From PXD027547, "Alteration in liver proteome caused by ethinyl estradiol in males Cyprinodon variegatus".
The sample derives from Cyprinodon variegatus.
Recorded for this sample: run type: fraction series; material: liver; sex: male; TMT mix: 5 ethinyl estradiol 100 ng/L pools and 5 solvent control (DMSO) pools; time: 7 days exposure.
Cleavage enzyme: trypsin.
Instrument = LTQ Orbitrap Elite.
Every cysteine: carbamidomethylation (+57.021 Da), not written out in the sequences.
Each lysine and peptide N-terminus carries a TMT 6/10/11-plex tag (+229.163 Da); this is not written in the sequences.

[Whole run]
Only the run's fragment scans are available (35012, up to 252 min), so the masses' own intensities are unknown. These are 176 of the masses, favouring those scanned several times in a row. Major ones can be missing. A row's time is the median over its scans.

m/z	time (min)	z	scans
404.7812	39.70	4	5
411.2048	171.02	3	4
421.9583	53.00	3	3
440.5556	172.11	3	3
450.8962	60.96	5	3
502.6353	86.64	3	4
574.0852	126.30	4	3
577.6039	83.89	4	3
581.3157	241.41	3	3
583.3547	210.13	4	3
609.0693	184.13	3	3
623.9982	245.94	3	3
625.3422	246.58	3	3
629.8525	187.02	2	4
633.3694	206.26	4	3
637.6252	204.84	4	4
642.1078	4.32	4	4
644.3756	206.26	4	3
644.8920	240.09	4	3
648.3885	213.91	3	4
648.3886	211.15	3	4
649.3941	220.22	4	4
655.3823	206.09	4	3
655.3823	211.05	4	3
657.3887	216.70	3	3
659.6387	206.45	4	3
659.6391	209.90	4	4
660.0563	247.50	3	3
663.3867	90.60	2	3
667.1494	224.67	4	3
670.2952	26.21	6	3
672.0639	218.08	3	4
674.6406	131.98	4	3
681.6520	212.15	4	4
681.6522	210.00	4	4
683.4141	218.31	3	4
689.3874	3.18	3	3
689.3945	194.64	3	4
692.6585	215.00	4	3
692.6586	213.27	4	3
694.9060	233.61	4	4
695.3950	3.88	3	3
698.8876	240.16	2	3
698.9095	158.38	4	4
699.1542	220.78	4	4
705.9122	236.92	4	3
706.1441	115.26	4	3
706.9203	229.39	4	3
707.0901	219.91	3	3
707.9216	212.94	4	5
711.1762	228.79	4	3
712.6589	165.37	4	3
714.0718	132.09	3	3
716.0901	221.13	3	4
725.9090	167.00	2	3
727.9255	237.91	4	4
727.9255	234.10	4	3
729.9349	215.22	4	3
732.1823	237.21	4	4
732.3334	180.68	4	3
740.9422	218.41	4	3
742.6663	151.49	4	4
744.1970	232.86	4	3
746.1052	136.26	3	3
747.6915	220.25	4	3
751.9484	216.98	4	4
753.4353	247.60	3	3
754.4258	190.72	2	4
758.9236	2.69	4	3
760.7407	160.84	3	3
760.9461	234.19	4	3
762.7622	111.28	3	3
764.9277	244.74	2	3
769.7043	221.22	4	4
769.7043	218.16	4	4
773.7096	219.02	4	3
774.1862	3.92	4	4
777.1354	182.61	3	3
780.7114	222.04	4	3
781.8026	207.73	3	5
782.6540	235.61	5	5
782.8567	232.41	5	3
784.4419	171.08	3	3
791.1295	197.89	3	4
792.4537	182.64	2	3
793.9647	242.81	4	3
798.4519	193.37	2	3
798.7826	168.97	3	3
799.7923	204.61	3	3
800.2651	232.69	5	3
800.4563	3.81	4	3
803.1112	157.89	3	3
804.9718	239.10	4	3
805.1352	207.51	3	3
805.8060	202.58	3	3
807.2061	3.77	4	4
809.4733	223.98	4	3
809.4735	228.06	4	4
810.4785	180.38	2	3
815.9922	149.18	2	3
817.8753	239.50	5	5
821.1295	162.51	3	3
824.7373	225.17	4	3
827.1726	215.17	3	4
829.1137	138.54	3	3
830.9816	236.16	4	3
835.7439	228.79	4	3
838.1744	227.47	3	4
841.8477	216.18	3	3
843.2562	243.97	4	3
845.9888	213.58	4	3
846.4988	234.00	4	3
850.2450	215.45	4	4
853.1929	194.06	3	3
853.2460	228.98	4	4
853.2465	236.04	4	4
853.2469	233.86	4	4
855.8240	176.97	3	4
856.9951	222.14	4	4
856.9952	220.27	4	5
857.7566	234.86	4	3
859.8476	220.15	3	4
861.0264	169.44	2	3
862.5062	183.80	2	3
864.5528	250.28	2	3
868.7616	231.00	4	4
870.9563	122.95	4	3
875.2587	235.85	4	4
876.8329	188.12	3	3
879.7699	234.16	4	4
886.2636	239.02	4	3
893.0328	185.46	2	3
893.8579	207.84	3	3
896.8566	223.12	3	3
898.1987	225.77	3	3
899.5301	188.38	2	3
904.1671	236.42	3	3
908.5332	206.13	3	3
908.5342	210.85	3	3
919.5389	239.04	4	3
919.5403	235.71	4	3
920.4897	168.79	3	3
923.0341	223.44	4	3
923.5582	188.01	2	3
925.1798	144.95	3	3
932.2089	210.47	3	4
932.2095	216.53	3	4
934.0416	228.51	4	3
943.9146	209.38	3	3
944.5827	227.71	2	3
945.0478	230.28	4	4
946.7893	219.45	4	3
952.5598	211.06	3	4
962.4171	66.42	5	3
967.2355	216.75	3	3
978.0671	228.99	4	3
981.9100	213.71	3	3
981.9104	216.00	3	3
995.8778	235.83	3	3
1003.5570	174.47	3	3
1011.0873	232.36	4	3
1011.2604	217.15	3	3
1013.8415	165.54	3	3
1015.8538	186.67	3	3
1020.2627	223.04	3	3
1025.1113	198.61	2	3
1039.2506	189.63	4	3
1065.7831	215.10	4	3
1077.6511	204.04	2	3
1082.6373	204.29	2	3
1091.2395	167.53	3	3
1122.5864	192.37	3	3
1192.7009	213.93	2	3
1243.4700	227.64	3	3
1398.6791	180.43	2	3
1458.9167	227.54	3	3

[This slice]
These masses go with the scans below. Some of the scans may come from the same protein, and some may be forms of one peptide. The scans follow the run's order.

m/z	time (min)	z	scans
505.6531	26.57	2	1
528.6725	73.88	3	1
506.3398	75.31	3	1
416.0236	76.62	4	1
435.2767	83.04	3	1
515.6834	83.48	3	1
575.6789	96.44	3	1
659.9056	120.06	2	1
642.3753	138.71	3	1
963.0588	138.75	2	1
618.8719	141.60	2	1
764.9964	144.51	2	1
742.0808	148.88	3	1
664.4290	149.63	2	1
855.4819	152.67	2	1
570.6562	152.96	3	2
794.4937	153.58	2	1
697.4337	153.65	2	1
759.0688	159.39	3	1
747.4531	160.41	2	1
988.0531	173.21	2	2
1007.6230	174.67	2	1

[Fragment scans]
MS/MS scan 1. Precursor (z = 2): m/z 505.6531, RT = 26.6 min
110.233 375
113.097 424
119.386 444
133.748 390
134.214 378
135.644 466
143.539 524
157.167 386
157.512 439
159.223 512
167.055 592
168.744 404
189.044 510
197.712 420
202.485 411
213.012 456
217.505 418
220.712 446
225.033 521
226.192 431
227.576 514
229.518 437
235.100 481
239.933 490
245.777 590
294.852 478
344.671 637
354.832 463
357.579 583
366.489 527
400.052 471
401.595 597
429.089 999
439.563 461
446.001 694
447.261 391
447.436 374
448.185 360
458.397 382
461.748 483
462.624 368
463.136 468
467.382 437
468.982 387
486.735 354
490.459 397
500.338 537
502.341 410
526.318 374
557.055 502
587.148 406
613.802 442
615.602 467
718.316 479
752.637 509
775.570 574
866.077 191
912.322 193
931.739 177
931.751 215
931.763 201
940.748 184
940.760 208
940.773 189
What it could be: none found

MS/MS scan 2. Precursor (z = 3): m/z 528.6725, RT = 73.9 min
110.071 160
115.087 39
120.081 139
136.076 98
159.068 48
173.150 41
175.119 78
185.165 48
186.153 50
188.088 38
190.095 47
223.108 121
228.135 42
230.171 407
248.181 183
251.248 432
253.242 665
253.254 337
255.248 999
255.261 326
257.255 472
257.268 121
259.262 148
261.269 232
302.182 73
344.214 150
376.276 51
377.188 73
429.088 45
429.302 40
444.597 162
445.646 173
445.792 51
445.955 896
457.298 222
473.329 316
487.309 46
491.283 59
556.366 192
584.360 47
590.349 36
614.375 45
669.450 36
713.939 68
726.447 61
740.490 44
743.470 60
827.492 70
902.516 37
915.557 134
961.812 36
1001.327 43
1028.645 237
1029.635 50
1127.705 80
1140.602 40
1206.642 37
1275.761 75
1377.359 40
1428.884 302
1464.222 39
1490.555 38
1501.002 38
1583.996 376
What it could be:
1. NIVIATGGRPK [0.99]
From: thioredoxin-disulfide reductase (NADPH) (A0A3Q2DX38)
Assignments:
110.071 160 none
115.087 39 none
120.081 139 none
136.076 98 none
159.068 48 none
173.150 41 none
175.119 78 none
185.165 48 none
186.153 50 none
188.088 38 none
190.095 47 none
223.108 121 none
228.135 42 none
230.171 407 cleaved tag
248.181 183 none
251.248 432 none
253.242 665 none
253.254 337 none
255.248 999 none
255.261 326 none
257.255 472 none
257.268 121 none
259.262 148 none
261.269 232 none
302.182 73 none
344.214 150 b(1)
376.276 51 y(1)
377.188 73 none
429.088 45 none
429.302 40 a(2)
444.597 162 none
445.646 173 none
445.792 51 none
445.955 896 none
457.298 222 b(2)
473.329 316 y(2)
487.309 46 none
491.283 59 none
556.366 192 b(3)
584.360 47 none
590.349 36 none
614.375 45 none
669.450 36 b(4)
713.939 68 none
726.447 61 y(5)-17
740.490 44 b(5)
743.470 60 y(5)
827.492 70 y(6)-17
902.516 37 none
915.557 134 y(7)
961.812 36 none
1001.327 43 none
1028.645 237 y(8)
1029.635 50 none
1127.705 80 y(9)
1140.602 40 none
1206.642 37 none
1275.761 75 none
1377.359 40 none
1428.884 302 none
1464.222 39 none
1490.555 38 none
1501.002 38 none
1583.996 376 precursor

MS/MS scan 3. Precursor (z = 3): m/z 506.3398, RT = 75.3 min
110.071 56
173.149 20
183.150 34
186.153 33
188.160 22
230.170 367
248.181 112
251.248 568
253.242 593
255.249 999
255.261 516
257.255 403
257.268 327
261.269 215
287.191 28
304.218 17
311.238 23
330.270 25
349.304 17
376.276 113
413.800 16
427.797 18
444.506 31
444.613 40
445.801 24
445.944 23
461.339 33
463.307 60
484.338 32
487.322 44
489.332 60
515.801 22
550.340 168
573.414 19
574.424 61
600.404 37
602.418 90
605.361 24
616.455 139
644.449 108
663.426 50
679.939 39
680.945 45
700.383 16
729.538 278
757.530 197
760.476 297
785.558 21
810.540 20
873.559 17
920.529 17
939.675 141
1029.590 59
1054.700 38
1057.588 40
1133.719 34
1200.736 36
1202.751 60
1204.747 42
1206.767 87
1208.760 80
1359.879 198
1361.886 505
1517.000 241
What it could be:
1. GKLPISSK [0.99]
From: Leucine--tRNA ligase, cytoplasmic (A0A3Q2D199)
Assignments:
110.071 56 none
173.149 20 none
183.150 34 none
186.153 33 none
188.160 22 none
230.170 367 cleaved tag
248.181 112 none
251.248 568 none
253.242 593 none
255.249 999 none
255.261 516 none
257.255 403 none
257.268 327 none
261.269 215 none
287.191 28 b(1)
304.218 17 none
311.238 23 none
330.270 25 none
349.304 17 none
376.276 113 y(1)
413.800 16 none
427.797 18 b(4)^2+
444.506 31 none
444.613 40 none
445.801 24 none
445.944 23 none
461.339 33 none
463.307 60 y(2)
484.338 32 b(5)^2+
487.322 44 none
489.332 60 none
515.801 22 none
550.340 168 y(3)
573.414 19 none
574.424 61 none
600.404 37 none
602.418 90 none
605.361 24 none
616.455 139 a(2)
644.449 108 b(2)
663.426 50 y(4)
679.939 39 none
680.945 45 none
700.383 16 none
729.538 278 a(3)
757.530 197 b(3)
760.476 297 y(5)
785.558 21 none
810.540 20 none
873.559 17 y(6)
920.529 17 none
939.675 141 none
1029.590 59 none
1054.700 38 b(6)
1057.588 40 none
1133.719 34 none
1200.736 36 none
1202.751 60 none
1204.747 42 none
1206.767 87 none
1208.760 80 none
1359.879 198 none
1361.886 505 none
1517.000 241 precursor

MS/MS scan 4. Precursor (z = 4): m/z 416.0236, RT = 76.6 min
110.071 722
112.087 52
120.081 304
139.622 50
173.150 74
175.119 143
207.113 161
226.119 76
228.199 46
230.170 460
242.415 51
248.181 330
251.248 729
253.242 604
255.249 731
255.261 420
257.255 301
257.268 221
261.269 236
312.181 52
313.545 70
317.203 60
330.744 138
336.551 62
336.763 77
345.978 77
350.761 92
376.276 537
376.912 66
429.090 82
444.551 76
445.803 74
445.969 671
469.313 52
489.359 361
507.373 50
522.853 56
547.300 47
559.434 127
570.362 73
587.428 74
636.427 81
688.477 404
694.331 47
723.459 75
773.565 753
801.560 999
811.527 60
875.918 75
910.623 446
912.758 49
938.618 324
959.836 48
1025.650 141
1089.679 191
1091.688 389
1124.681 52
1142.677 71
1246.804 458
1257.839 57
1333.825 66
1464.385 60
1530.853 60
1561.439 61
What it could be:
1. KTLHSFIK [0.99]
From: Annexin (A0A3Q2DIX8)
Assignments:
110.071 722 imm H
112.087 52 none
120.081 304 imm F
139.622 50 none
173.150 74 none
175.119 143 none
207.113 161 none
226.119 76 none
228.199 46 none
230.170 460 cleaved tag
242.415 51 none
248.181 330 none
251.248 729 none
253.242 604 none
255.249 731 none
255.261 420 none
257.255 301 none
257.268 221 none
261.269 236 none
312.181 52 none
313.545 70 b(4)^3+
317.203 60 none
330.744 138 none
336.551 62 none
336.763 77 none
345.978 77 none
350.761 92 none
376.276 537 y(1)
376.912 66 none
429.090 82 none
444.551 76 none
445.803 74 none
445.969 671 none
469.313 52 none
489.359 361 y(2)
507.373 50 none
522.853 56 none
547.300 47 none
559.434 127 a(1)
570.362 73 none
587.428 74 b(1)
636.427 81 y(3)
688.477 404 b(2)
694.331 47 none
723.459 75 y(4)
773.565 753 a(3)
801.560 999 b(3)
811.527 60 none
875.918 75 none
910.623 446 a(4)
912.758 49 none
938.618 324 b(4)
959.836 48 none
1025.650 141 b(5)
1089.679 191 none
1091.688 389 none
1124.681 52 none
1142.677 71 none
1246.804 458 none
1257.839 57 none
1333.825 66 none
1464.385 60 none
1530.853 60 none
1561.439 61 none

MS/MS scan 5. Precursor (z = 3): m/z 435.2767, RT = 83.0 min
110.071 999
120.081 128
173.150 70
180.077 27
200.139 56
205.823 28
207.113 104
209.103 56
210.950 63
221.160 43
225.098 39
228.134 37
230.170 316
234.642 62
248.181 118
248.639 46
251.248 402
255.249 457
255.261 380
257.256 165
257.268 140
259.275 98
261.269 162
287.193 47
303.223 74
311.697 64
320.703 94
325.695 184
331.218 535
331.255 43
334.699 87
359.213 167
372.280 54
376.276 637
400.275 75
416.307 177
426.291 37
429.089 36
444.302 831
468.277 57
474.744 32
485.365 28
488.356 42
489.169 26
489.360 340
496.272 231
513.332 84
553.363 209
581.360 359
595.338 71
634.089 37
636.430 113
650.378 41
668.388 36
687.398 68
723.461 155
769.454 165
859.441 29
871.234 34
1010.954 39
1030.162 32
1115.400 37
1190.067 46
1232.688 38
Relative to scan 4, the neutral mass is about 357.26 Da lighter. The peaks in common include scan 4's y(1), y(2), y(3) and y(4). Moved by the same mass: scan 4's b(2) to 331.218 (b(1) here), b(3) to 444.302 (b(2) here), b(4) to 581.360 (b(3) here), b(5) to 668.388 (b(4) here).
What it could be:
1. TLHSFIK [0.99]
From: Annexin (A0A3Q2DIX8)
Assignments:
110.071 999 imm H
120.081 128 imm F
173.150 70 none
180.077 27 none
200.139 56 none
205.823 28 none
207.113 104 none
209.103 56 none
210.950 63 none
221.160 43 none
225.098 39 internal-HS
228.134 37 none
230.170 316 cleaved tag
234.642 62 none
248.181 118 none
248.639 46 none
251.248 402 none
255.249 457 none
255.261 380 none
257.256 165 none
257.268 140 none
259.275 98 none
261.269 162 none
287.193 47 none
303.223 74 a(1)
311.697 64 none
320.703 94 none
325.695 184 b(4)-18^2+
331.218 535 b(1)
331.255 43 none
334.699 87 b(4)^2+
359.213 167 none
372.280 54 none
376.276 637 y(1)
400.275 75 none
416.307 177 a(2)
426.291 37 b(2)-18
429.089 36 none
444.302 831 b(2)
468.277 57 none
474.744 32 none
485.365 28 none
488.356 42 none
489.169 26 none
489.360 340 y(2)
496.272 231 none
513.332 84 none
553.363 209 a(3)
581.360 359 b(3)
595.338 71 none
634.089 37 none
636.430 113 y(3)
650.378 41 b(4)-18
668.388 36 b(4)
687.398 68 none
723.461 155 y(4)
769.454 165 none
859.441 29 none
871.234 34 none
1010.954 39 none
1030.162 32 none
1115.400 37 none
1190.067 46 none
1232.688 38 none

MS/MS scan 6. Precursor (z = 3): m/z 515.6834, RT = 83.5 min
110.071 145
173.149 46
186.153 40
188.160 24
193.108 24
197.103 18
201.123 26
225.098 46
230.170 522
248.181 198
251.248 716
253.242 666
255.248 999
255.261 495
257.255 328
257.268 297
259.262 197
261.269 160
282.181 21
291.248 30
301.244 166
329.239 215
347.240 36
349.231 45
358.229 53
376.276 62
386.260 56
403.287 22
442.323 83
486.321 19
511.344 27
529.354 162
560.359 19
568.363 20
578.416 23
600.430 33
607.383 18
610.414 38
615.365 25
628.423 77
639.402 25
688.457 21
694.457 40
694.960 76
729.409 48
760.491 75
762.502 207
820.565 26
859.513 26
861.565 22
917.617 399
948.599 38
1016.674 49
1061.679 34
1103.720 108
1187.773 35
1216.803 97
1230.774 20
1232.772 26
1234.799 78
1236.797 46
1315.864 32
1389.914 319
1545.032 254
What it could be:
1. VISVPSKK [0.99]
From: Methanethiol oxidase (A0A3Q2CXJ8)
Assignments:
110.071 145 none
173.149 46 none
186.153 40 none
188.160 24 none
193.108 24 none
197.103 18 none
201.123 26 none
225.098 46 none
230.170 522 cleaved tag
248.181 198 none
251.248 716 none
253.242 666 none
255.248 999 none
255.261 495 none
257.255 328 none
257.268 297 none
259.262 197 none
261.269 160 none
282.181 21 none
291.248 30 none
301.244 166 a(1)
329.239 215 b(1)
347.240 36 none
349.231 45 none
358.229 53 none
376.276 62 y(1)
386.260 56 none
403.287 22 none
442.323 83 b(2)
486.321 19 none
511.344 27 b(3)-18
529.354 162 b(3)
560.359 19 none
568.363 20 none
578.416 23 none
600.430 33 a(4)
607.383 18 none
610.414 38 b(4)-18
615.365 25 none
628.423 77 b(4)
639.402 25 none
688.457 21 none
694.457 40 none
694.960 76 none
729.409 48 none
760.491 75 none
762.502 207 none
820.565 26 y(3)
859.513 26 none
861.565 22 none
917.617 399 y(4)
948.599 38 none
1016.674 49 none
1061.679 34 none
1103.720 108 y(6)
1187.773 35 none
1216.803 97 y(7)
1230.774 20 none
1232.772 26 none
1234.799 78 none
1236.797 46 none
1315.864 32 none
1389.914 319 none
1545.032 254 precursor

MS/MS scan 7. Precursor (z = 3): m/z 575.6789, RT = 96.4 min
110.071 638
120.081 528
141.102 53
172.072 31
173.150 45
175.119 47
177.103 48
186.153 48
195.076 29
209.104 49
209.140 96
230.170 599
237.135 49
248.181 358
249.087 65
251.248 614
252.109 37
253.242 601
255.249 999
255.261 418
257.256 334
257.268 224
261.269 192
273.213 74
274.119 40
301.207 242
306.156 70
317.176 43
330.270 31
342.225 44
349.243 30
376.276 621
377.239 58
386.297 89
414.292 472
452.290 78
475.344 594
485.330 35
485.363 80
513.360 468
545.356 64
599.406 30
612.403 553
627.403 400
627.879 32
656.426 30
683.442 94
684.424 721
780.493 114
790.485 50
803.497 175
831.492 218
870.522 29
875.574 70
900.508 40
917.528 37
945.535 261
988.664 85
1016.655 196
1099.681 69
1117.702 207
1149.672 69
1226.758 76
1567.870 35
What it could be:
1. ALVNGFNPAHVK [0.99]
From: Methanethiol oxidase (A0A3Q2CXJ8)
Assignments:
110.071 638 imm H
120.081 528 imm F
141.102 53 none
172.072 31 internal-NG
173.150 45 none
175.119 47 none
177.103 48 none
186.153 48 none
195.076 29 none
209.104 49 internal-AH
209.140 96 internal-HV-28
230.170 599 cleaved tag
237.135 49 internal-HV
248.181 358 none
249.087 65 none
251.248 614 none
252.109 37 none
253.242 601 none
255.249 999 none
255.261 418 none
257.256 334 none
257.268 224 none
261.269 192 none
273.213 74 a(1)
274.119 40 none
301.207 242 b(1)
306.156 70 internal-PAH
317.176 43 none
330.270 31 none
342.225 44 y(4)^2+
349.243 30 none
376.276 621 y(1)
377.239 58 none
386.297 89 a(2)
414.292 472 b(2)
452.290 78 none
475.344 594 y(2)
485.330 35 none
485.363 80 a(3)
513.360 468 b(3)
545.356 64 none
599.406 30 a(4)
612.403 553 y(3)
627.403 400 b(4)
627.879 32 none
656.426 30 a(5)
683.442 94 y(4)
684.424 721 b(5)
780.493 114 y(5)
790.485 50 none
803.497 175 a(6)
831.492 218 b(6)
870.522 29 none
875.574 70 none
900.508 40 none
917.528 37 none
945.535 261 b(7)
988.664 85 none
1016.655 196 none
1099.681 69 none
1117.702 207 none
1149.672 69 none
1226.758 76 none
1567.870 35 none

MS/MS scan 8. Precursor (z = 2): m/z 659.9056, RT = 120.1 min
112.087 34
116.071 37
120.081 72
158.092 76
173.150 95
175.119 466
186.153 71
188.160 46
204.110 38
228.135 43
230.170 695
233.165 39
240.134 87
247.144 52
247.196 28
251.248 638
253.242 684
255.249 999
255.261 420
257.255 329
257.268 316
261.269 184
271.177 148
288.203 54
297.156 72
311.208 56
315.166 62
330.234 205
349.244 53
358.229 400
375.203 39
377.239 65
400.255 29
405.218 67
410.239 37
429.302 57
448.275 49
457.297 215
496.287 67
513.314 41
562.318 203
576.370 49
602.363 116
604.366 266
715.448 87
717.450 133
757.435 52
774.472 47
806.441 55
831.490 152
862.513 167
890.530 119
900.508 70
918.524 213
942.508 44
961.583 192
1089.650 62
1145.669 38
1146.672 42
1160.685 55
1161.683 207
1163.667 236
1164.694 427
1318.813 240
What it could be:
1. QVFLGGSIIR [0.99]
From: Methanethiol oxidase (A0A3Q2CXJ8)
Assignments:
112.087 34 imm R-17
116.071 37 none
120.081 72 imm F
158.092 76 y(1)-17
173.150 95 none
175.119 466 y(1)
186.153 71 none
188.160 46 none
204.110 38 none
228.135 43 internal-LGG
230.170 695 cleaved tag
233.165 39 none
240.134 87 none
247.144 52 none
247.196 28 none
251.248 638 none
253.242 684 none
255.249 999 none
255.261 420 none
257.255 329 none
257.268 316 none
261.269 184 none
271.177 148 y(2)-17
288.203 54 y(2)
297.156 72 none
311.208 56 none
315.166 62 internal-LGGS
330.234 205 a(1)
349.244 53 none
358.229 400 b(1)
375.203 39 internal-FLGG
377.239 65 none
400.255 29 none
405.218 67 none
410.239 37 none
429.302 57 a(2)
448.275 49 none
457.297 215 b(2)
496.287 67 none
513.314 41 none
562.318 203 none
576.370 49 a(3)
602.363 116 y(6)
604.366 266 b(3)
715.448 87 y(7)
717.450 133 b(4)
757.435 52 none
774.472 47 b(5)
806.441 55 none
831.490 152 b(6)
862.513 167 y(8)
890.530 119 a(7)
900.508 70 b(7)-18
918.524 213 b(7)
942.508 44 none
961.583 192 y(9)
1089.650 62 none
1145.669 38 none
1146.672 42 none
1160.685 55 none
1161.683 207 none
1163.667 236 none
1164.694 427 none
1318.813 240 precursor

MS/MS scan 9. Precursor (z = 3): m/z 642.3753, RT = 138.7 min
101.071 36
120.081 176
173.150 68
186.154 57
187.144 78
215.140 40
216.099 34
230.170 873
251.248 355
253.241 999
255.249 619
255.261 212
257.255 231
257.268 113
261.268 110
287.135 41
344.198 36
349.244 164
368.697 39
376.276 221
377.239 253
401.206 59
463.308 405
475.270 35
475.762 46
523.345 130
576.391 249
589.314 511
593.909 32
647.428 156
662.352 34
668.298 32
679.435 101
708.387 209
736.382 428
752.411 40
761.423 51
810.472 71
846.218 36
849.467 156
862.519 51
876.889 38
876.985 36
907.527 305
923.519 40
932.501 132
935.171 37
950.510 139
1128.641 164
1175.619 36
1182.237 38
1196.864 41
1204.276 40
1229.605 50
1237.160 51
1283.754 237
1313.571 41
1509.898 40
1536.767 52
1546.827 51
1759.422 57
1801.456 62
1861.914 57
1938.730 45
What it could be:
1. STGNFLTLSQAISK [0.99]
From: Leucine--tRNA ligase, cytoplasmic (A0A3Q2D199)
Assignments:
101.071 36 imm Q
120.081 176 imm F
173.150 68 none
186.154 57 none
187.144 78 none
215.140 40 none
216.099 34 none
230.170 873 cleaved tag
251.248 355 none
253.241 999 none
255.249 619 none
255.261 212 none
257.255 231 none
257.268 113 none
261.268 110 none
287.135 41 internal-SQA
344.198 36 none
349.244 164 none
368.697 39 none
376.276 221 y(1)
377.239 253 none
401.206 59 none
463.308 405 y(2)
475.270 35 b(3)
475.762 46 none
523.345 130 none
576.391 249 y(3)
589.314 511 b(4)
593.909 32 none
647.428 156 y(4)
662.352 34 none
668.298 32 none
679.435 101 none
708.387 209 a(5)
736.382 428 b(5)
752.411 40 none
761.423 51 none
810.472 71 none
846.218 36 none
849.467 156 b(6)
862.519 51 y(6)
876.889 38 none
876.985 36 none
907.527 305 none
923.519 40 none
932.501 132 b(7)-18
935.171 37 none
950.510 139 b(7)
1128.641 164 none
1175.619 36 none
1182.237 38 none
1196.864 41 none
1204.276 40 none
1229.605 50 none
1237.160 51 none
1283.754 237 none
1313.571 41 none
1509.898 40 none
1536.767 52 none
1546.827 51 none
1759.422 57 none
1801.456 62 none
1861.914 57 none
1938.730 45 none

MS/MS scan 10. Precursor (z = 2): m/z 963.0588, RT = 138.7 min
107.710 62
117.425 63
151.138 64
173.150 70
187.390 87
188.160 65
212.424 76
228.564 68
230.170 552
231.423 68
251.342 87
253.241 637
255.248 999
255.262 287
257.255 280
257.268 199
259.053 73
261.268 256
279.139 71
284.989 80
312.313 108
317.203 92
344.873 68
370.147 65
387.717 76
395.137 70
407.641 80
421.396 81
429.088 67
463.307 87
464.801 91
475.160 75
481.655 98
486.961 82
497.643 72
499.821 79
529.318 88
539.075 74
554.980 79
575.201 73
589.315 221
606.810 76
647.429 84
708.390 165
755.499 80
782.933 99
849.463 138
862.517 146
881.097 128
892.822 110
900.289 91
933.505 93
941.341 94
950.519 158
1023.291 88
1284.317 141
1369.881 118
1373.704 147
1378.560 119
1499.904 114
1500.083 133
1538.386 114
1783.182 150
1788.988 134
Same neutral mass as scan 9, at another charge and at about the same time. The peaks in common include scan 9's b(4), b(6), b(7), y(2), y(4) and y(6).
What it could be:
1. STGNFLTLSQAISK [0.90]
From: Leucine--tRNA ligase, cytoplasmic (A0A3Q2D199)
Assignments:
107.710 62 none
117.425 63 none
151.138 64 none
173.150 70 none
187.390 87 none
188.160 65 none
212.424 76 none
228.564 68 none
230.170 552 cleaved tag
231.423 68 none
251.342 87 none
253.241 637 none
255.248 999 none
255.262 287 none
257.255 280 none
257.268 199 none
259.053 73 none
261.268 256 none
279.139 71 none
284.989 80 none
312.313 108 none
317.203 92 b(1)
344.873 68 none
370.147 65 none
387.717 76 none
395.137 70 none
407.641 80 none
421.396 81 none
429.088 67 none
463.307 87 y(2)
464.801 91 none
475.160 75 none
481.655 98 none
486.961 82 none
497.643 72 none
499.821 79 none
529.318 88 none
539.075 74 none
554.980 79 none
575.201 73 none
589.315 221 b(4)
606.810 76 none
647.429 84 y(4)
708.390 165 none
755.499 80 none
782.933 99 none
849.463 138 b(6)
862.517 146 y(6)
881.097 128 none
892.822 110 none
900.289 91 none
933.505 93 b(7)-17
941.341 94 none
950.519 158 b(7)
1023.291 88 none
1284.317 141 none
1369.881 118 none
1373.704 147 none
1378.560 119 none
1499.904 114 none
1500.083 133 none
1538.386 114 none
1783.182 150 none
1788.988 134 none

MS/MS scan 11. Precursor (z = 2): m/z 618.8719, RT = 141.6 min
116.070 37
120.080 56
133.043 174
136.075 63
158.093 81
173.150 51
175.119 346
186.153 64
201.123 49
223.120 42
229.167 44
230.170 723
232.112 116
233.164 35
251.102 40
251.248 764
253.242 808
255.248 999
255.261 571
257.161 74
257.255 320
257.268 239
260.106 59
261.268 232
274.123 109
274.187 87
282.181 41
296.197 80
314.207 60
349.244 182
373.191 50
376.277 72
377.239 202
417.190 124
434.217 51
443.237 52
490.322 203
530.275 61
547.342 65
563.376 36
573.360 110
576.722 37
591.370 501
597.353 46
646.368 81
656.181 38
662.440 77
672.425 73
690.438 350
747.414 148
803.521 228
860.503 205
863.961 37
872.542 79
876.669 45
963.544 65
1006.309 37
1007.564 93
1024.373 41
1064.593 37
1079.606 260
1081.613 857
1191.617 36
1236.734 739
What it could be:
1. FLTVLCVR [0.99]
From: Annexin (A0A3Q2DIX8)
Assignments:
116.070 37 none
120.080 56 imm F
133.043 174 imm C(cam)
136.075 63 none
158.093 81 y(1)-17
173.150 51 none
175.119 346 y(1)
186.153 64 none
201.123 49 none
223.120 42 none
229.167 44 none
230.170 723 cleaved tag
232.112 116 none
233.164 35 none
251.102 40 none
251.248 764 none
253.242 808 none
255.248 999 none
255.261 571 none
257.161 74 y(2)-17
257.255 320 none
257.268 239 none
260.106 59 none
261.268 232 none
274.123 109 none
274.187 87 y(2)
282.181 41 none
296.197 80 internal-LTV-18
314.207 60 internal-LTV
349.244 182 a(1)
373.191 50 internal-VLC
376.277 72 none
377.239 202 b(1)
417.190 124 y(3)-17
434.217 51 y(3)
443.237 52 none
490.322 203 b(2)
530.275 61 y(4)-17
547.342 65 none
563.376 36 a(3)
573.360 110 b(3)-18
576.722 37 none
591.370 501 b(3)
597.353 46 none
646.368 81 y(5)
656.181 38 none
662.440 77 a(4)
672.425 73 b(4)-18
690.438 350 b(4)
747.414 148 y(6)
803.521 228 b(5)
860.503 205 y(7)
863.961 37 none
872.542 79 none
876.669 45 none
963.544 65 b(6)
1006.309 37 none
1007.564 93 none
1024.373 41 none
1064.593 37 none
1079.606 260 none
1081.613 857 none
1191.617 36 none
1236.734 739 precursor

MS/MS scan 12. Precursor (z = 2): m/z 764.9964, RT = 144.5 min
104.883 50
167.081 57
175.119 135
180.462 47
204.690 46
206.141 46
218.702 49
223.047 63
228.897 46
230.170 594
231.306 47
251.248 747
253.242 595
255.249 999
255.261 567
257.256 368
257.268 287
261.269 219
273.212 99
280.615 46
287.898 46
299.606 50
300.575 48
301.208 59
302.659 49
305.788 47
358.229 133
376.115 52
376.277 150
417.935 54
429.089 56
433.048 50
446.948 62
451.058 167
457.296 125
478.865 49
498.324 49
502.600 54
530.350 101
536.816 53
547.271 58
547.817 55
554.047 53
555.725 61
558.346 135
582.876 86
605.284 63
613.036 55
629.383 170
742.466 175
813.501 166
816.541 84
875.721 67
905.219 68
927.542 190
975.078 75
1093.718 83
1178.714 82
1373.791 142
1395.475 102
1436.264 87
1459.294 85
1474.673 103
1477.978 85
What it could be:
1. AGVTALANILK [0.99]
From: RNA transcription, translation and transport factor protein (A0A3Q2FMU4)
Assignments:
104.883 50 none
167.081 57 none
175.119 135 none
180.462 47 none
204.690 46 none
206.141 46 none
218.702 49 none
223.047 63 none
228.897 46 none
230.170 594 cleaved tag
231.306 47 none
251.248 747 none
253.242 595 none
255.249 999 none
255.261 567 none
257.256 368 none
257.268 287 none
261.269 219 none
273.212 99 a(1)
280.615 46 none
287.898 46 none
299.606 50 none
300.575 48 none
301.208 59 b(1)
302.659 49 none
305.788 47 none
358.229 133 b(2)
376.115 52 none
376.277 150 y(1)
417.935 54 none
429.089 56 none
433.048 50 none
446.948 62 none
451.058 167 none
457.296 125 b(3)
478.865 49 none
498.324 49 none
502.600 54 none
530.350 101 a(4)
536.816 53 none
547.271 58 none
547.817 55 none
554.047 53 none
555.725 61 none
558.346 135 b(4)
582.876 86 none
605.284 63 none
613.036 55 none
629.383 170 b(5)
742.466 175 b(6)
813.501 166 b(7)
816.541 84 none
875.721 67 none
905.219 68 none
927.542 190 b(8)
975.078 75 none
1093.718 83 none
1178.714 82 none
1373.791 142 none
1395.475 102 none
1436.264 87 none
1459.294 85 none
1474.673 103 none
1477.978 85 none

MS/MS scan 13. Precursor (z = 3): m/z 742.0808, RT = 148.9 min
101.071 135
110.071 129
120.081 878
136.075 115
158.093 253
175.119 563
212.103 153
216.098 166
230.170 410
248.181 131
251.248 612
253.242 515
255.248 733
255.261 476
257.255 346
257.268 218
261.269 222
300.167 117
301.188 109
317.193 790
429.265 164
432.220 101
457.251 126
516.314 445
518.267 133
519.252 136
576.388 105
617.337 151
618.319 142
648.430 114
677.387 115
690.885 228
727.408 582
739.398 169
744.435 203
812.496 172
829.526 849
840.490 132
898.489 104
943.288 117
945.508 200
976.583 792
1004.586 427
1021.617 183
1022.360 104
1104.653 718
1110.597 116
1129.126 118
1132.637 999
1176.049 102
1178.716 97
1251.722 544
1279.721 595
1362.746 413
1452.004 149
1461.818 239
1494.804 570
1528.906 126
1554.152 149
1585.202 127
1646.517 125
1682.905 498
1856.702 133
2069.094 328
What it could be:
1. FRPNIFQFTNIVSNAAR [0.99]
From: Isochorismatase domain containing 2 (A0A3Q2FC95)
Assignments:
101.071 135 imm Q
110.071 129 none
120.081 878 imm F
136.075 115 none
158.093 253 y(1)-17
175.119 563 y(1)
212.103 153 internal-PN
216.098 166 internal-TN
230.170 410 cleaved tag
248.181 131 none
251.248 612 none
253.242 515 none
255.248 733 none
255.261 476 none
257.255 346 none
257.268 218 none
261.269 222 none
300.167 117 y(3)-17
301.188 109 none
317.193 790 y(3)
429.265 164 b(5)^2+
432.220 101 none
457.251 126 none
516.314 445 b(2)-17
518.267 133 y(5)
519.252 136 none
576.388 105 none
617.337 151 y(6)
618.319 142 none
648.430 114 none
677.387 115 none
690.885 228 b(9)^2+
727.408 582 b(4)-17
739.398 169 b(10)-17^2+
744.435 203 b(4)
812.496 172 none
829.526 849 none
840.490 132 b(5)-17
898.489 104 none
943.288 117 none
945.508 200 y(9)
976.583 792 none
1004.586 427 b(6)
1021.617 183 none
1022.360 104 none
1104.653 718 a(7)
1110.597 116 none
1129.126 118 none
1132.637 999 b(7)
1176.049 102 none
1178.716 97 none
1251.722 544 a(8)
1279.721 595 b(8)
1362.746 413 b(9)-18
1452.004 149 none
1461.818 239 none
1494.804 570 b(10)
1528.906 126 none
1554.152 149 none
1585.202 127 none
1646.517 125 none
1682.905 498 none
1856.702 133 none
2069.094 328 none

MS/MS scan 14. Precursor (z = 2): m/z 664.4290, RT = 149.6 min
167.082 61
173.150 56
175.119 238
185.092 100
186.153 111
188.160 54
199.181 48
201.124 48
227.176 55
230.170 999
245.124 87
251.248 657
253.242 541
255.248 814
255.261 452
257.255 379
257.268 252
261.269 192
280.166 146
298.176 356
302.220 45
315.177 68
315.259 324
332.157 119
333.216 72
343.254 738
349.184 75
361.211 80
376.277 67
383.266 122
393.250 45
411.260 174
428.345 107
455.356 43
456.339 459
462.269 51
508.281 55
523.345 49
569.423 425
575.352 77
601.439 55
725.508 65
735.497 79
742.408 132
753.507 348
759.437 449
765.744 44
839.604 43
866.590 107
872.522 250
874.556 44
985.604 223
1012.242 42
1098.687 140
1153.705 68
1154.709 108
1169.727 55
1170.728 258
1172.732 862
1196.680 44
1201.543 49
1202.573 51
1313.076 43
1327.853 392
What it could be:
1. LILPSLISSR [0.99]
From: Methanethiol oxidase (A0A3Q2CXJ8)
Assignments:
167.082 61 none
173.150 56 none
175.119 238 y(1)
185.092 100 none
186.153 111 none
188.160 54 none
199.181 48 none
201.124 48 none
227.176 55 none
230.170 999 cleaved tag
245.124 87 y(2)-17
251.248 657 none
253.242 541 none
255.248 814 none
255.261 452 none
257.255 379 none
257.268 252 none
261.269 192 none
280.166 146 internal-LPS-18
298.176 356 internal-LPS
302.220 45 none
315.177 68 none
315.259 324 a(1)
332.157 119 y(3)-17
333.216 72 none
343.254 738 b(1)
349.184 75 y(3)
361.211 80 none
376.277 67 none
383.266 122 none
393.250 45 none
411.260 174 internal-ILPS
428.345 107 a(2)
455.356 43 none
456.339 459 b(2)
462.269 51 y(4)
508.281 55 none
523.345 49 none
569.423 425 b(3)
575.352 77 y(5)
601.439 55 none
725.508 65 a(5)
735.497 79 b(5)-18
742.408 132 y(7)-17
753.507 348 b(5)
759.437 449 y(7)
765.744 44 none
839.604 43 none
866.590 107 b(6)
872.522 250 y(8)
874.556 44 none
985.604 223 y(9)
1012.242 42 none
1098.687 140 none
1153.705 68 none
1154.709 108 none
1169.727 55 none
1170.728 258 none
1172.732 862 none
1196.680 44 none
1201.543 49 none
1202.573 51 none
1313.076 43 none
1327.853 392 precursor

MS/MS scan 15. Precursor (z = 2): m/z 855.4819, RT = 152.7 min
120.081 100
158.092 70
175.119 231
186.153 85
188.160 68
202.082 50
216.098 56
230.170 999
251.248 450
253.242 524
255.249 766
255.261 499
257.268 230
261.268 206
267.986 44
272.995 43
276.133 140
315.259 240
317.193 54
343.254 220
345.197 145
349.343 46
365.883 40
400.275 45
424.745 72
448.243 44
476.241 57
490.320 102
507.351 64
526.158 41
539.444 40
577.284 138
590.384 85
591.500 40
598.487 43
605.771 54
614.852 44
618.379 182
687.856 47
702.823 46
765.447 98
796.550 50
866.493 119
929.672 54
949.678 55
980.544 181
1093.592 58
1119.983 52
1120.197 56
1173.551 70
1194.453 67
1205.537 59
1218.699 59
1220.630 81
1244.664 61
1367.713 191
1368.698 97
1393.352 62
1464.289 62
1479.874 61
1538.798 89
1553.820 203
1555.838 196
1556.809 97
Against scan 13, the neutral mass is about 514.27 Da lighter. Recurring here: scan 13's y(1) and y(3). Shifted by that mass: scan 13's b(6) to 490.320 (b(2) here), b(7) to 618.379 (b(3) here), b(8) to 765.447 (b(4) here), b(10) to 980.544 (b(6) here).
What it could be:
1. IFQFTNIVSNAAR [0.99]
From: Isochorismatase domain containing 2 (A0A3Q2FC95)
Assignments:
120.081 100 imm F
158.092 70 y(1)-17
175.119 231 y(1)
186.153 85 none
188.160 68 none
202.082 50 none
216.098 56 none
230.170 999 cleaved tag
251.248 450 none
253.242 524 none
255.249 766 none
255.261 499 none
257.268 230 none
261.268 206 none
267.986 44 none
272.995 43 none
276.133 140 none
315.259 240 a(1)
317.193 54 y(3)
343.254 220 b(1)
345.197 145 none
349.343 46 none
365.883 40 none
400.275 45 none
424.745 72 none
448.243 44 none
476.241 57 none
490.320 102 b(2)
507.351 64 none
526.158 41 none
539.444 40 none
577.284 138 none
590.384 85 a(3)
591.500 40 none
598.487 43 none
605.771 54 none
614.852 44 none
618.379 182 b(3)
687.856 47 none
702.823 46 none
765.447 98 b(4)
796.550 50 none
866.493 119 b(5)
929.672 54 none
949.678 55 none
980.544 181 b(6)
1093.592 58 none
1119.983 52 none
1120.197 56 none
1173.551 70 none
1194.453 67 none
1205.537 59 none
1218.699 59 none
1220.630 81 y(11)
1244.664 61 none
1367.713 191 y(12)
1368.698 97 none
1393.352 62 none
1464.289 62 none
1479.874 61 none
1538.798 89 none
1553.820 203 none
1555.838 196 none
1556.809 97 none

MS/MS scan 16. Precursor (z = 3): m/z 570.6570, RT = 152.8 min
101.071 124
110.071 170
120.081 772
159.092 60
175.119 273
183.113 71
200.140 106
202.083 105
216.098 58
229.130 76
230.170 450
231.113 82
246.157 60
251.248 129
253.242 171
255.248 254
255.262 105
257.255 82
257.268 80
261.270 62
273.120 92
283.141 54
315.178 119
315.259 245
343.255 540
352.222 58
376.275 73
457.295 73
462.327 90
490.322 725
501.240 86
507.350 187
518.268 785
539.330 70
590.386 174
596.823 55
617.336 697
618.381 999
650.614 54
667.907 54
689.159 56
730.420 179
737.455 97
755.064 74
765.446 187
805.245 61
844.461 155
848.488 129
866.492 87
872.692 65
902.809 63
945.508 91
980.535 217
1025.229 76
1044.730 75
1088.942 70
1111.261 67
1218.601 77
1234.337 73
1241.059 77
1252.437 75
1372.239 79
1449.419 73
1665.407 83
The same neutral mass as scan 15, at another charge and at about the same time. The peaks in common include that scan's b(1), b(2), b(3), b(4), b(5), b(6) and y(1).
What it could be:
1. IFQFTNIVSNAAR [0.99]
From: Isochorismatase domain containing 2 (A0A3Q2FC95)
Assignments:
101.071 124 imm Q
110.071 170 none
120.081 772 imm F
159.092 60 none
175.119 273 y(1)
183.113 71 none
200.140 106 none
202.083 105 internal-SN
216.098 58 internal-TN
229.130 76 y(2)-17
230.170 450 cleaved tag
231.113 82 none
246.157 60 y(2)
251.248 129 none
253.242 171 none
255.248 254 none
255.262 105 none
257.255 82 none
257.268 80 none
261.270 62 none
273.120 92 internal-SNA
283.141 54 none
315.178 119 none
315.259 245 a(1)
343.255 540 b(1)
352.222 58 none
376.275 73 none
457.295 73 none
462.327 90 a(2)
490.322 725 b(2)
501.240 86 y(5)-17
507.350 187 none
518.268 785 y(5)
539.330 70 none
590.386 174 a(3)
596.823 55 none
617.336 697 y(6)
618.381 999 b(3)
650.614 54 none
667.907 54 none
689.159 56 none
730.420 179 y(7)
737.455 97 a(4)
755.064 74 none
765.446 187 b(4)
805.245 61 none
844.461 155 y(8)
848.488 129 b(5)-18
866.492 87 b(5)
872.692 65 none
902.809 63 none
945.508 91 y(9)
980.535 217 b(6)
1025.229 76 none
1044.730 75 none
1088.942 70 none
1111.261 67 none
1218.601 77 none
1234.337 73 none
1241.059 77 none
1252.437 75 none
1372.239 79 none
1449.419 73 none
1665.407 83 none

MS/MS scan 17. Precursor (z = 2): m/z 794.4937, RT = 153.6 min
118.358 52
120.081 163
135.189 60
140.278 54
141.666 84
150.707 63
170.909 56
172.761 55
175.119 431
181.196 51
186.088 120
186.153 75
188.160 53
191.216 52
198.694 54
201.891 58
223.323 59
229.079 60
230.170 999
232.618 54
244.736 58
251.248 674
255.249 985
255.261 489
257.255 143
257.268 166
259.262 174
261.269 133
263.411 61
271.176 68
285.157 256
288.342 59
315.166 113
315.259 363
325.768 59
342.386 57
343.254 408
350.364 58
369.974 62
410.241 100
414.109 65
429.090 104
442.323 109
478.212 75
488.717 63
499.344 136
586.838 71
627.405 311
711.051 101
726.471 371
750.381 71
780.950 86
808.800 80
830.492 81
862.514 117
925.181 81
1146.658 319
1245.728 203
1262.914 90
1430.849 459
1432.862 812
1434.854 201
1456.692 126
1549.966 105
Against scan 8, the neutral mass is about 269.18 Da heavier. The peaks in common include scan 8's y(1) and y(8). Moved by the same mass: scan 8's b(1) to 627.405 (b(4) here), b(2) to 726.471 (b(5) here).
What it could be:
1. LVGQVFLGGSIIR [0.99]
From: Methanethiol oxidase (A0A3Q2CXJ8)
Assignments:
118.358 52 none
120.081 163 imm F
135.189 60 none
140.278 54 none
141.666 84 none
150.707 63 none
170.909 56 none
172.761 55 none
175.119 431 y(1)
181.196 51 none
186.088 120 none
186.153 75 none
188.160 53 none
191.216 52 none
198.694 54 none
201.891 58 none
223.323 59 none
229.079 60 none
230.170 999 cleaved tag
232.618 54 none
244.736 58 none
251.248 674 none
255.249 985 none
255.261 489 none
257.255 143 none
257.268 166 none
259.262 174 none
261.269 133 none
263.411 61 none
271.176 68 y(2)-17
285.157 256 internal-VGQ
288.342 59 none
315.166 113 internal-LGGS
315.259 363 a(1)
325.768 59 none
342.386 57 none
343.254 408 b(1)
350.364 58 none
369.974 62 none
410.241 100 none
414.109 65 none
429.090 104 none
442.323 109 b(2)
478.212 75 none
488.717 63 none
499.344 136 b(3)
586.838 71 none
627.405 311 b(4)
711.051 101 none
726.471 371 b(5)
750.381 71 none
780.950 86 none
808.800 80 none
830.492 81 none
862.514 117 y(8)
925.181 81 none
1146.658 319 y(11)
1245.728 203 y(12)
1262.914 90 none
1430.849 459 none
1432.862 812 none
1434.854 201 none
1456.692 126 none
1549.966 105 none

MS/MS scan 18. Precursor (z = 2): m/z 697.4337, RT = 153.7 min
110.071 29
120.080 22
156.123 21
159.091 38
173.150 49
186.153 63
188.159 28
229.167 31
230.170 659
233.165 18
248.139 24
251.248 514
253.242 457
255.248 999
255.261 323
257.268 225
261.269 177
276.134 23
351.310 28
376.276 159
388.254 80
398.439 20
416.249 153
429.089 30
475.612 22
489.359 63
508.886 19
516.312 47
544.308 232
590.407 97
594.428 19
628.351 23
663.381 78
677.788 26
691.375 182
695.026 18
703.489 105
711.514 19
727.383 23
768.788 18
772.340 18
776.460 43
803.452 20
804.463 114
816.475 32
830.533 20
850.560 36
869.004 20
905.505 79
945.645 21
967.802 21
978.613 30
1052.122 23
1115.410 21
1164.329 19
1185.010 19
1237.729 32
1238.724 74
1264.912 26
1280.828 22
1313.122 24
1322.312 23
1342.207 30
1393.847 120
What it could be:
1. WQFLTLK [0.99]
From: Leucine--tRNA ligase, cytoplasmic (A0A3Q2D199)
Assignments:
110.071 29 none
120.080 22 imm F
156.123 21 none
159.091 38 imm W
173.150 49 none
186.153 63 none
188.159 28 none
229.167 31 none
230.170 659 cleaved tag
233.165 18 none
248.139 24 none
251.248 514 none
253.242 457 none
255.248 999 none
255.261 323 none
257.268 225 none
261.269 177 none
276.134 23 none
351.310 28 none
376.276 159 y(1)
388.254 80 a(1)
398.439 20 none
416.249 153 b(1)
429.089 30 none
475.612 22 none
489.359 63 y(2)
508.886 19 none
516.312 47 a(2)
544.308 232 b(2)
590.407 97 y(3)
594.428 19 none
628.351 23 none
663.381 78 a(3)
677.788 26 none
691.375 182 b(3)
695.026 18 none
703.489 105 y(4)
711.514 19 none
727.383 23 none
768.788 18 none
772.340 18 none
776.460 43 a(4)
803.452 20 none
804.463 114 b(4)
816.475 32 none
830.533 20 none
850.560 36 y(5)
869.004 20 none
905.505 79 b(5)
945.645 21 none
967.802 21 none
978.613 30 y(6)
1052.122 23 none
1115.410 21 none
1164.329 19 none
1185.010 19 none
1237.729 32 none
1238.724 74 none
1264.912 26 none
1280.828 22 none
1313.122 24 none
1322.312 23 none
1342.207 30 none
1393.847 120 none

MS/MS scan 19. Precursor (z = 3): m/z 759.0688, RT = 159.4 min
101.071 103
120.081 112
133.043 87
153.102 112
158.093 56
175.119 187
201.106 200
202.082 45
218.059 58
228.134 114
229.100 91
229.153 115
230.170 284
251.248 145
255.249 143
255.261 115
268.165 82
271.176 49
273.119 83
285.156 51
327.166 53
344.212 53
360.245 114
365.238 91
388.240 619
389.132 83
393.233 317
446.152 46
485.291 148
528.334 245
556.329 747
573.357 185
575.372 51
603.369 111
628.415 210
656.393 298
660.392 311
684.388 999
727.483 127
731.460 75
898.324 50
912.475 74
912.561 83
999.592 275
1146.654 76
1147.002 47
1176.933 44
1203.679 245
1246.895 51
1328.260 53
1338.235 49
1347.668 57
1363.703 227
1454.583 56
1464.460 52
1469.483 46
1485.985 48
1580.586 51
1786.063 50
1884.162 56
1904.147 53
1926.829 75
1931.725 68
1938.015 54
What it could be:
1. GTPAQPMCGFSNAVVQILR [0.99]
From: Glutaredoxin-related protein 5, mitochondrial (A0A3Q2DL18)
Assignments:
101.071 103 imm Q
120.081 112 imm F
133.043 87 imm C(cam)
153.102 112 none
158.093 56 y(1)-17
175.119 187 y(1)
201.106 200 internal-PM-28
202.082 45 internal-SN
218.059 58 internal-CG
228.134 114 internal-VQ
229.100 91 internal-PM
229.153 115 none
230.170 284 cleaved tag
251.248 145 none
255.249 143 none
255.261 115 none
268.165 82 none
271.176 49 y(2)-17
273.119 83 internal-SNA
285.156 51 internal-NAV
327.166 53 none
344.212 53 none
360.245 114 a(2)
365.238 91 none
388.240 619 b(2)
389.132 83 internal-PMC
393.233 317 none
446.152 46 internal-PMCG
485.291 148 b(3)
528.334 245 a(4)
556.329 747 b(4)
573.357 185 none
575.372 51 none
603.369 111 none
628.415 210 y(5)
656.393 298 a(5)
660.392 311 none
684.388 999 b(5)
727.483 127 y(6)
731.460 75 none
898.324 50 none
912.475 74 b(7)
912.561 83 y(8)
999.592 275 y(9)
1146.654 76 y(10)
1147.002 47 none
1176.933 44 none
1203.679 245 y(11)
1246.895 51 none
1328.260 53 none
1338.235 49 none
1347.668 57 none
1363.703 227 y(12)
1454.583 56 none
1464.460 52 none
1469.483 46 none
1485.985 48 none
1580.586 51 none
1786.063 50 none
1884.162 56 none
1904.147 53 none
1926.829 75 none
1931.725 68 none
1938.015 54 none

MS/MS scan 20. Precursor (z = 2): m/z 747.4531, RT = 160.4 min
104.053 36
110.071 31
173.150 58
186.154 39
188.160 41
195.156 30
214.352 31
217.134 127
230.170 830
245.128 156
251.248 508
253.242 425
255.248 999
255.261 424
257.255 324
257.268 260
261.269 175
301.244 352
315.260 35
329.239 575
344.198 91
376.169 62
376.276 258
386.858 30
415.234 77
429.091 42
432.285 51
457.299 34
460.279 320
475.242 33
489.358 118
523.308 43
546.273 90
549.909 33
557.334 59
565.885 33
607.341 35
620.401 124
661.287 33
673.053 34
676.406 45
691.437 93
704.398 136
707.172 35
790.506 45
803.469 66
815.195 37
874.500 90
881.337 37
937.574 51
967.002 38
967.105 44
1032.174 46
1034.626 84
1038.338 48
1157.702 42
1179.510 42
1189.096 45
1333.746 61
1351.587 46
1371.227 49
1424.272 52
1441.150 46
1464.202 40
What it could be:
1. VMPFVAMIK [0.99]
From: Leucine--tRNA ligase, cytoplasmic (A0A3Q2D199)
Assignments:
104.053 36 imm M
110.071 31 none
173.150 58 none
186.154 39 none
188.160 41 none
195.156 30 none
214.352 31 none
217.134 127 none
230.170 830 cleaved tag
245.128 156 none
251.248 508 none
253.242 425 none
255.248 999 none
255.261 424 none
257.255 324 none
257.268 260 none
261.269 175 none
301.244 352 a(1)
315.260 35 none
329.239 575 b(1)
344.198 91 internal-PFV
376.169 62 internal-MPF
376.276 258 y(1)
386.858 30 none
415.234 77 internal-PFVA
429.091 42 none
432.285 51 a(2)
457.299 34 none
460.279 320 b(2)
475.242 33 none
489.358 118 y(2)
523.308 43 none
546.273 90 internal-PFVAM
549.909 33 none
557.334 59 b(3)
565.885 33 none
607.341 35 none
620.401 124 y(3)
661.287 33 none
673.053 34 none
676.406 45 a(4)
691.437 93 y(4)
704.398 136 b(4)
707.172 35 none
790.506 45 y(5)
803.469 66 b(5)
815.195 37 none
874.500 90 b(6)
881.337 37 none
937.574 51 y(6)
967.002 38 none
967.105 44 none
1032.174 46 none
1034.626 84 y(7)
1038.338 48 none
1157.702 42 none
1179.510 42 none
1189.096 45 none
1333.746 61 none
1351.587 46 none
1371.227 49 none
1424.272 52 none
1441.150 46 none
1464.202 40 none

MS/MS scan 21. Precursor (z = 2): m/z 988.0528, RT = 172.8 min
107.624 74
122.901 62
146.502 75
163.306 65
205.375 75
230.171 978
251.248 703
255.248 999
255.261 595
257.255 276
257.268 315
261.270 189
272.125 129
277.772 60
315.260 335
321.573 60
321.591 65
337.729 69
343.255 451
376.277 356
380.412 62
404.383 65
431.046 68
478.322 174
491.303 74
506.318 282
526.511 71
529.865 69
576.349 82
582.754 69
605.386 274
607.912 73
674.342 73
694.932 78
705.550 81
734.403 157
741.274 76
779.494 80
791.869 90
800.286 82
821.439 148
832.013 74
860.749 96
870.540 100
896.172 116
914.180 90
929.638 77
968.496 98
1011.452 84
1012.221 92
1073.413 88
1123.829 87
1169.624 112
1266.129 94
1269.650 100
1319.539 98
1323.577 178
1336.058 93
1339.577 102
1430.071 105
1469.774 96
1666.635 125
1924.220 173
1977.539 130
What it could be:
1. LYVTTSLFSGWDK [0.99]
From: Methanethiol oxidase (A0A3Q2CXJ8)
Assignments:
107.624 74 none
122.901 62 none
146.502 75 none
163.306 65 none
205.375 75 none
230.171 978 cleaved tag
251.248 703 none
255.248 999 none
255.261 595 none
257.255 276 none
257.268 315 none
261.270 189 none
272.125 129 none
277.772 60 none
315.260 335 a(1)
321.573 60 none
321.591 65 none
337.729 69 none
343.255 451 b(1)
376.277 356 y(1)
380.412 62 none
404.383 65 none
431.046 68 none
478.322 174 a(2)
491.303 74 y(2)
506.318 282 b(2)
526.511 71 none
529.865 69 none
576.349 82 none
582.754 69 none
605.386 274 b(3)
607.912 73 none
674.342 73 none
694.932 78 none
705.550 81 none
734.403 157 y(4)
741.274 76 none
779.494 80 none
791.869 90 none
800.286 82 none
821.439 148 y(5)
832.013 74 none
860.749 96 none
870.540 100 none
896.172 116 none
914.180 90 none
929.638 77 none
968.496 98 y(6)
1011.452 84 none
1012.221 92 none
1073.413 88 none
1123.829 87 none
1169.624 112 none
1266.129 94 none
1269.650 100 y(9)
1319.539 98 none
1323.577 178 none
1336.058 93 none
1339.577 102 none
1430.071 105 none
1469.774 96 y(11)
1666.635 125 none
1924.220 173 none
1977.539 130 none

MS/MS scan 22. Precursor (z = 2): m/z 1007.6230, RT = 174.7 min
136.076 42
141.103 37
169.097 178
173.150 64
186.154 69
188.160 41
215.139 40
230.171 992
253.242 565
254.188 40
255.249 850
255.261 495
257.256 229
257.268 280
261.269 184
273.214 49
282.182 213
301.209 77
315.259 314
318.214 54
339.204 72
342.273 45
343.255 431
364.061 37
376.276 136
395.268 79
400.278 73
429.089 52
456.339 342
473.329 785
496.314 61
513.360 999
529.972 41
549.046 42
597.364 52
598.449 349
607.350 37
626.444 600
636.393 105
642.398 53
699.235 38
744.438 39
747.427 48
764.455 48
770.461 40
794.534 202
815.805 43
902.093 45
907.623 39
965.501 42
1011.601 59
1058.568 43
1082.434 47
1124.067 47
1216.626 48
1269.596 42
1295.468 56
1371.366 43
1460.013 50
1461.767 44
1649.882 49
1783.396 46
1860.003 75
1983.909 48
What it could be:
1. ILGIPAILTEQYPK [0.99]
From: Isochorismatase domain containing 2 (A0A3Q2FC95)
Assignments:
136.076 42 imm Y
141.103 37 none
169.097 178 none
173.150 64 none
186.154 69 none
188.160 41 none
215.139 40 none
230.171 992 cleaved tag
253.242 565 none
254.188 40 none
255.249 850 none
255.261 495 none
257.256 229 none
257.268 280 none
261.269 184 none
273.214 49 none
282.182 213 internal-IPA
301.209 77 none
315.259 314 a(1)
318.214 54 none
339.204 72 internal-GIPA
342.273 45 none
343.255 431 b(1)
364.061 37 none
376.276 136 y(1)
395.268 79 internal-IPAI
400.278 73 none
429.089 52 none
456.339 342 b(2)
473.329 785 y(2)
496.314 61 internal-PAILT
513.360 999 b(3)
529.972 41 none
549.046 42 none
597.364 52 none
598.449 349 a(4)
607.350 37 none
626.444 600 b(4)
636.393 105 y(3)
642.398 53 none
699.235 38 none
744.438 39 none
747.427 48 y(4)-17
764.455 48 y(4)
770.461 40 none
794.534 202 b(6)
815.805 43 none
902.093 45 none
907.623 39 b(7)
965.501 42 none
1011.601 59 none
1058.568 43 none
1082.434 47 none
1124.067 47 none
1216.626 48 none
1269.596 42 none
1295.468 56 none
1371.366 43 none
1460.013 50 none
1461.767 44 none
1649.882 49 none
1783.396 46 none
1860.003 75 none
1983.909 48 none

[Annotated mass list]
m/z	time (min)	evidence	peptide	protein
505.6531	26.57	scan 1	unknown	-
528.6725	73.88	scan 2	NIVIATGGRPK	thioredoxin-disulfide reductase (NADPH) (A0A3Q2DX38)
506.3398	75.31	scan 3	GKLPISSK	Leucine--tRNA ligase, cytoplasmic (A0A3Q2D199)
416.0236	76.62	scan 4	KTLHSFIK	Annexin (A0A3Q2DIX8)
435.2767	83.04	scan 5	TLHSFIK	Annexin (A0A3Q2DIX8)
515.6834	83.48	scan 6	VISVPSKK	Methanethiol oxidase (A0A3Q2CXJ8)
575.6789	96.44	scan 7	ALVNGFNPAHVK	Methanethiol oxidase (A0A3Q2CXJ8)
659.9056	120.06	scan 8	QVFLGGSIIR	Methanethiol oxidase (A0A3Q2CXJ8)
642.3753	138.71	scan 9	STGNFLTLSQAISK	Leucine--tRNA ligase, cytoplasmic (A0A3Q2D199)
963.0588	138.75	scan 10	STGNFLTLSQAISK	Leucine--tRNA ligase, cytoplasmic (A0A3Q2D199)
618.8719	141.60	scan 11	FLTVLCVR	Annexin (A0A3Q2DIX8)
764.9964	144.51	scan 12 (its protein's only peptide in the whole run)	AGVTALANILK	RNA transcription, translation and transport factor protein (A0A3Q2FMU4) (rests on one peptide)
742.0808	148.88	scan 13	FRPNIFQFTNIVSNAAR	Isochorismatase domain containing 2 (A0A3Q2FC95)
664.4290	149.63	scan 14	LILPSLISSR	Methanethiol oxidase (A0A3Q2CXJ8)
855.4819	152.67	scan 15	IFQFTNIVSNAAR	Isochorismatase domain containing 2 (A0A3Q2FC95)
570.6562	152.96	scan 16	IFQFTNIVSNAAR	Isochorismatase domain containing 2 (A0A3Q2FC95)
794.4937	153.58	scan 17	LVGQVFLGGSIIR	Methanethiol oxidase (A0A3Q2CXJ8)
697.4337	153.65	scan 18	WQFLTLK	Leucine--tRNA ligase, cytoplasmic (A0A3Q2D199)
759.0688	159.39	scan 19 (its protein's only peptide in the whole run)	GTPAQPMCGFSNAVVQILR	Glutaredoxin-related protein 5, mitochondrial (A0A3Q2DL18) (rests on one peptide)
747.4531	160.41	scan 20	VMPFVAMIK	Leucine--tRNA ligase, cytoplasmic (A0A3Q2D199)
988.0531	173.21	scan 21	LYVTTSLFSGWDK	Methanethiol oxidase (A0A3Q2CXJ8)
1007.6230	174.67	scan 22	ILGIPAILTEQYPK	Isochorismatase domain containing 2 (A0A3Q2FC95)

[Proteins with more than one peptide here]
- Scans 3, 9, 10, 18 and 20: 4 peptides of Leucine--tRNA ligase, cytoplasmic (A0A3Q2D199). These scans cover residues 219-225, 726-739, 995-1003 and 1143-1150 of its 1182 residues.
- Scans 4, 5 and 11: 3 peptides of Annexin (A0A3Q2DIX8). These scans cover residues 195-202 and 295-302 of its 320 residues.
- Scans 6, 7, 8, 14, 17 and 21: 6 peptides of Methanethiol oxidase (A0A3Q2CXJ8). These scans cover residues 93-102, 208-219, 290-297, 345-357 and 399-411 of its 472 residues.
- Scans 13, 15, 16 and 22: 3 peptides of Isochorismatase domain containing 2 (A0A3Q2FC95). These scans cover residues 5-21 and 28-41 of its 179 residues.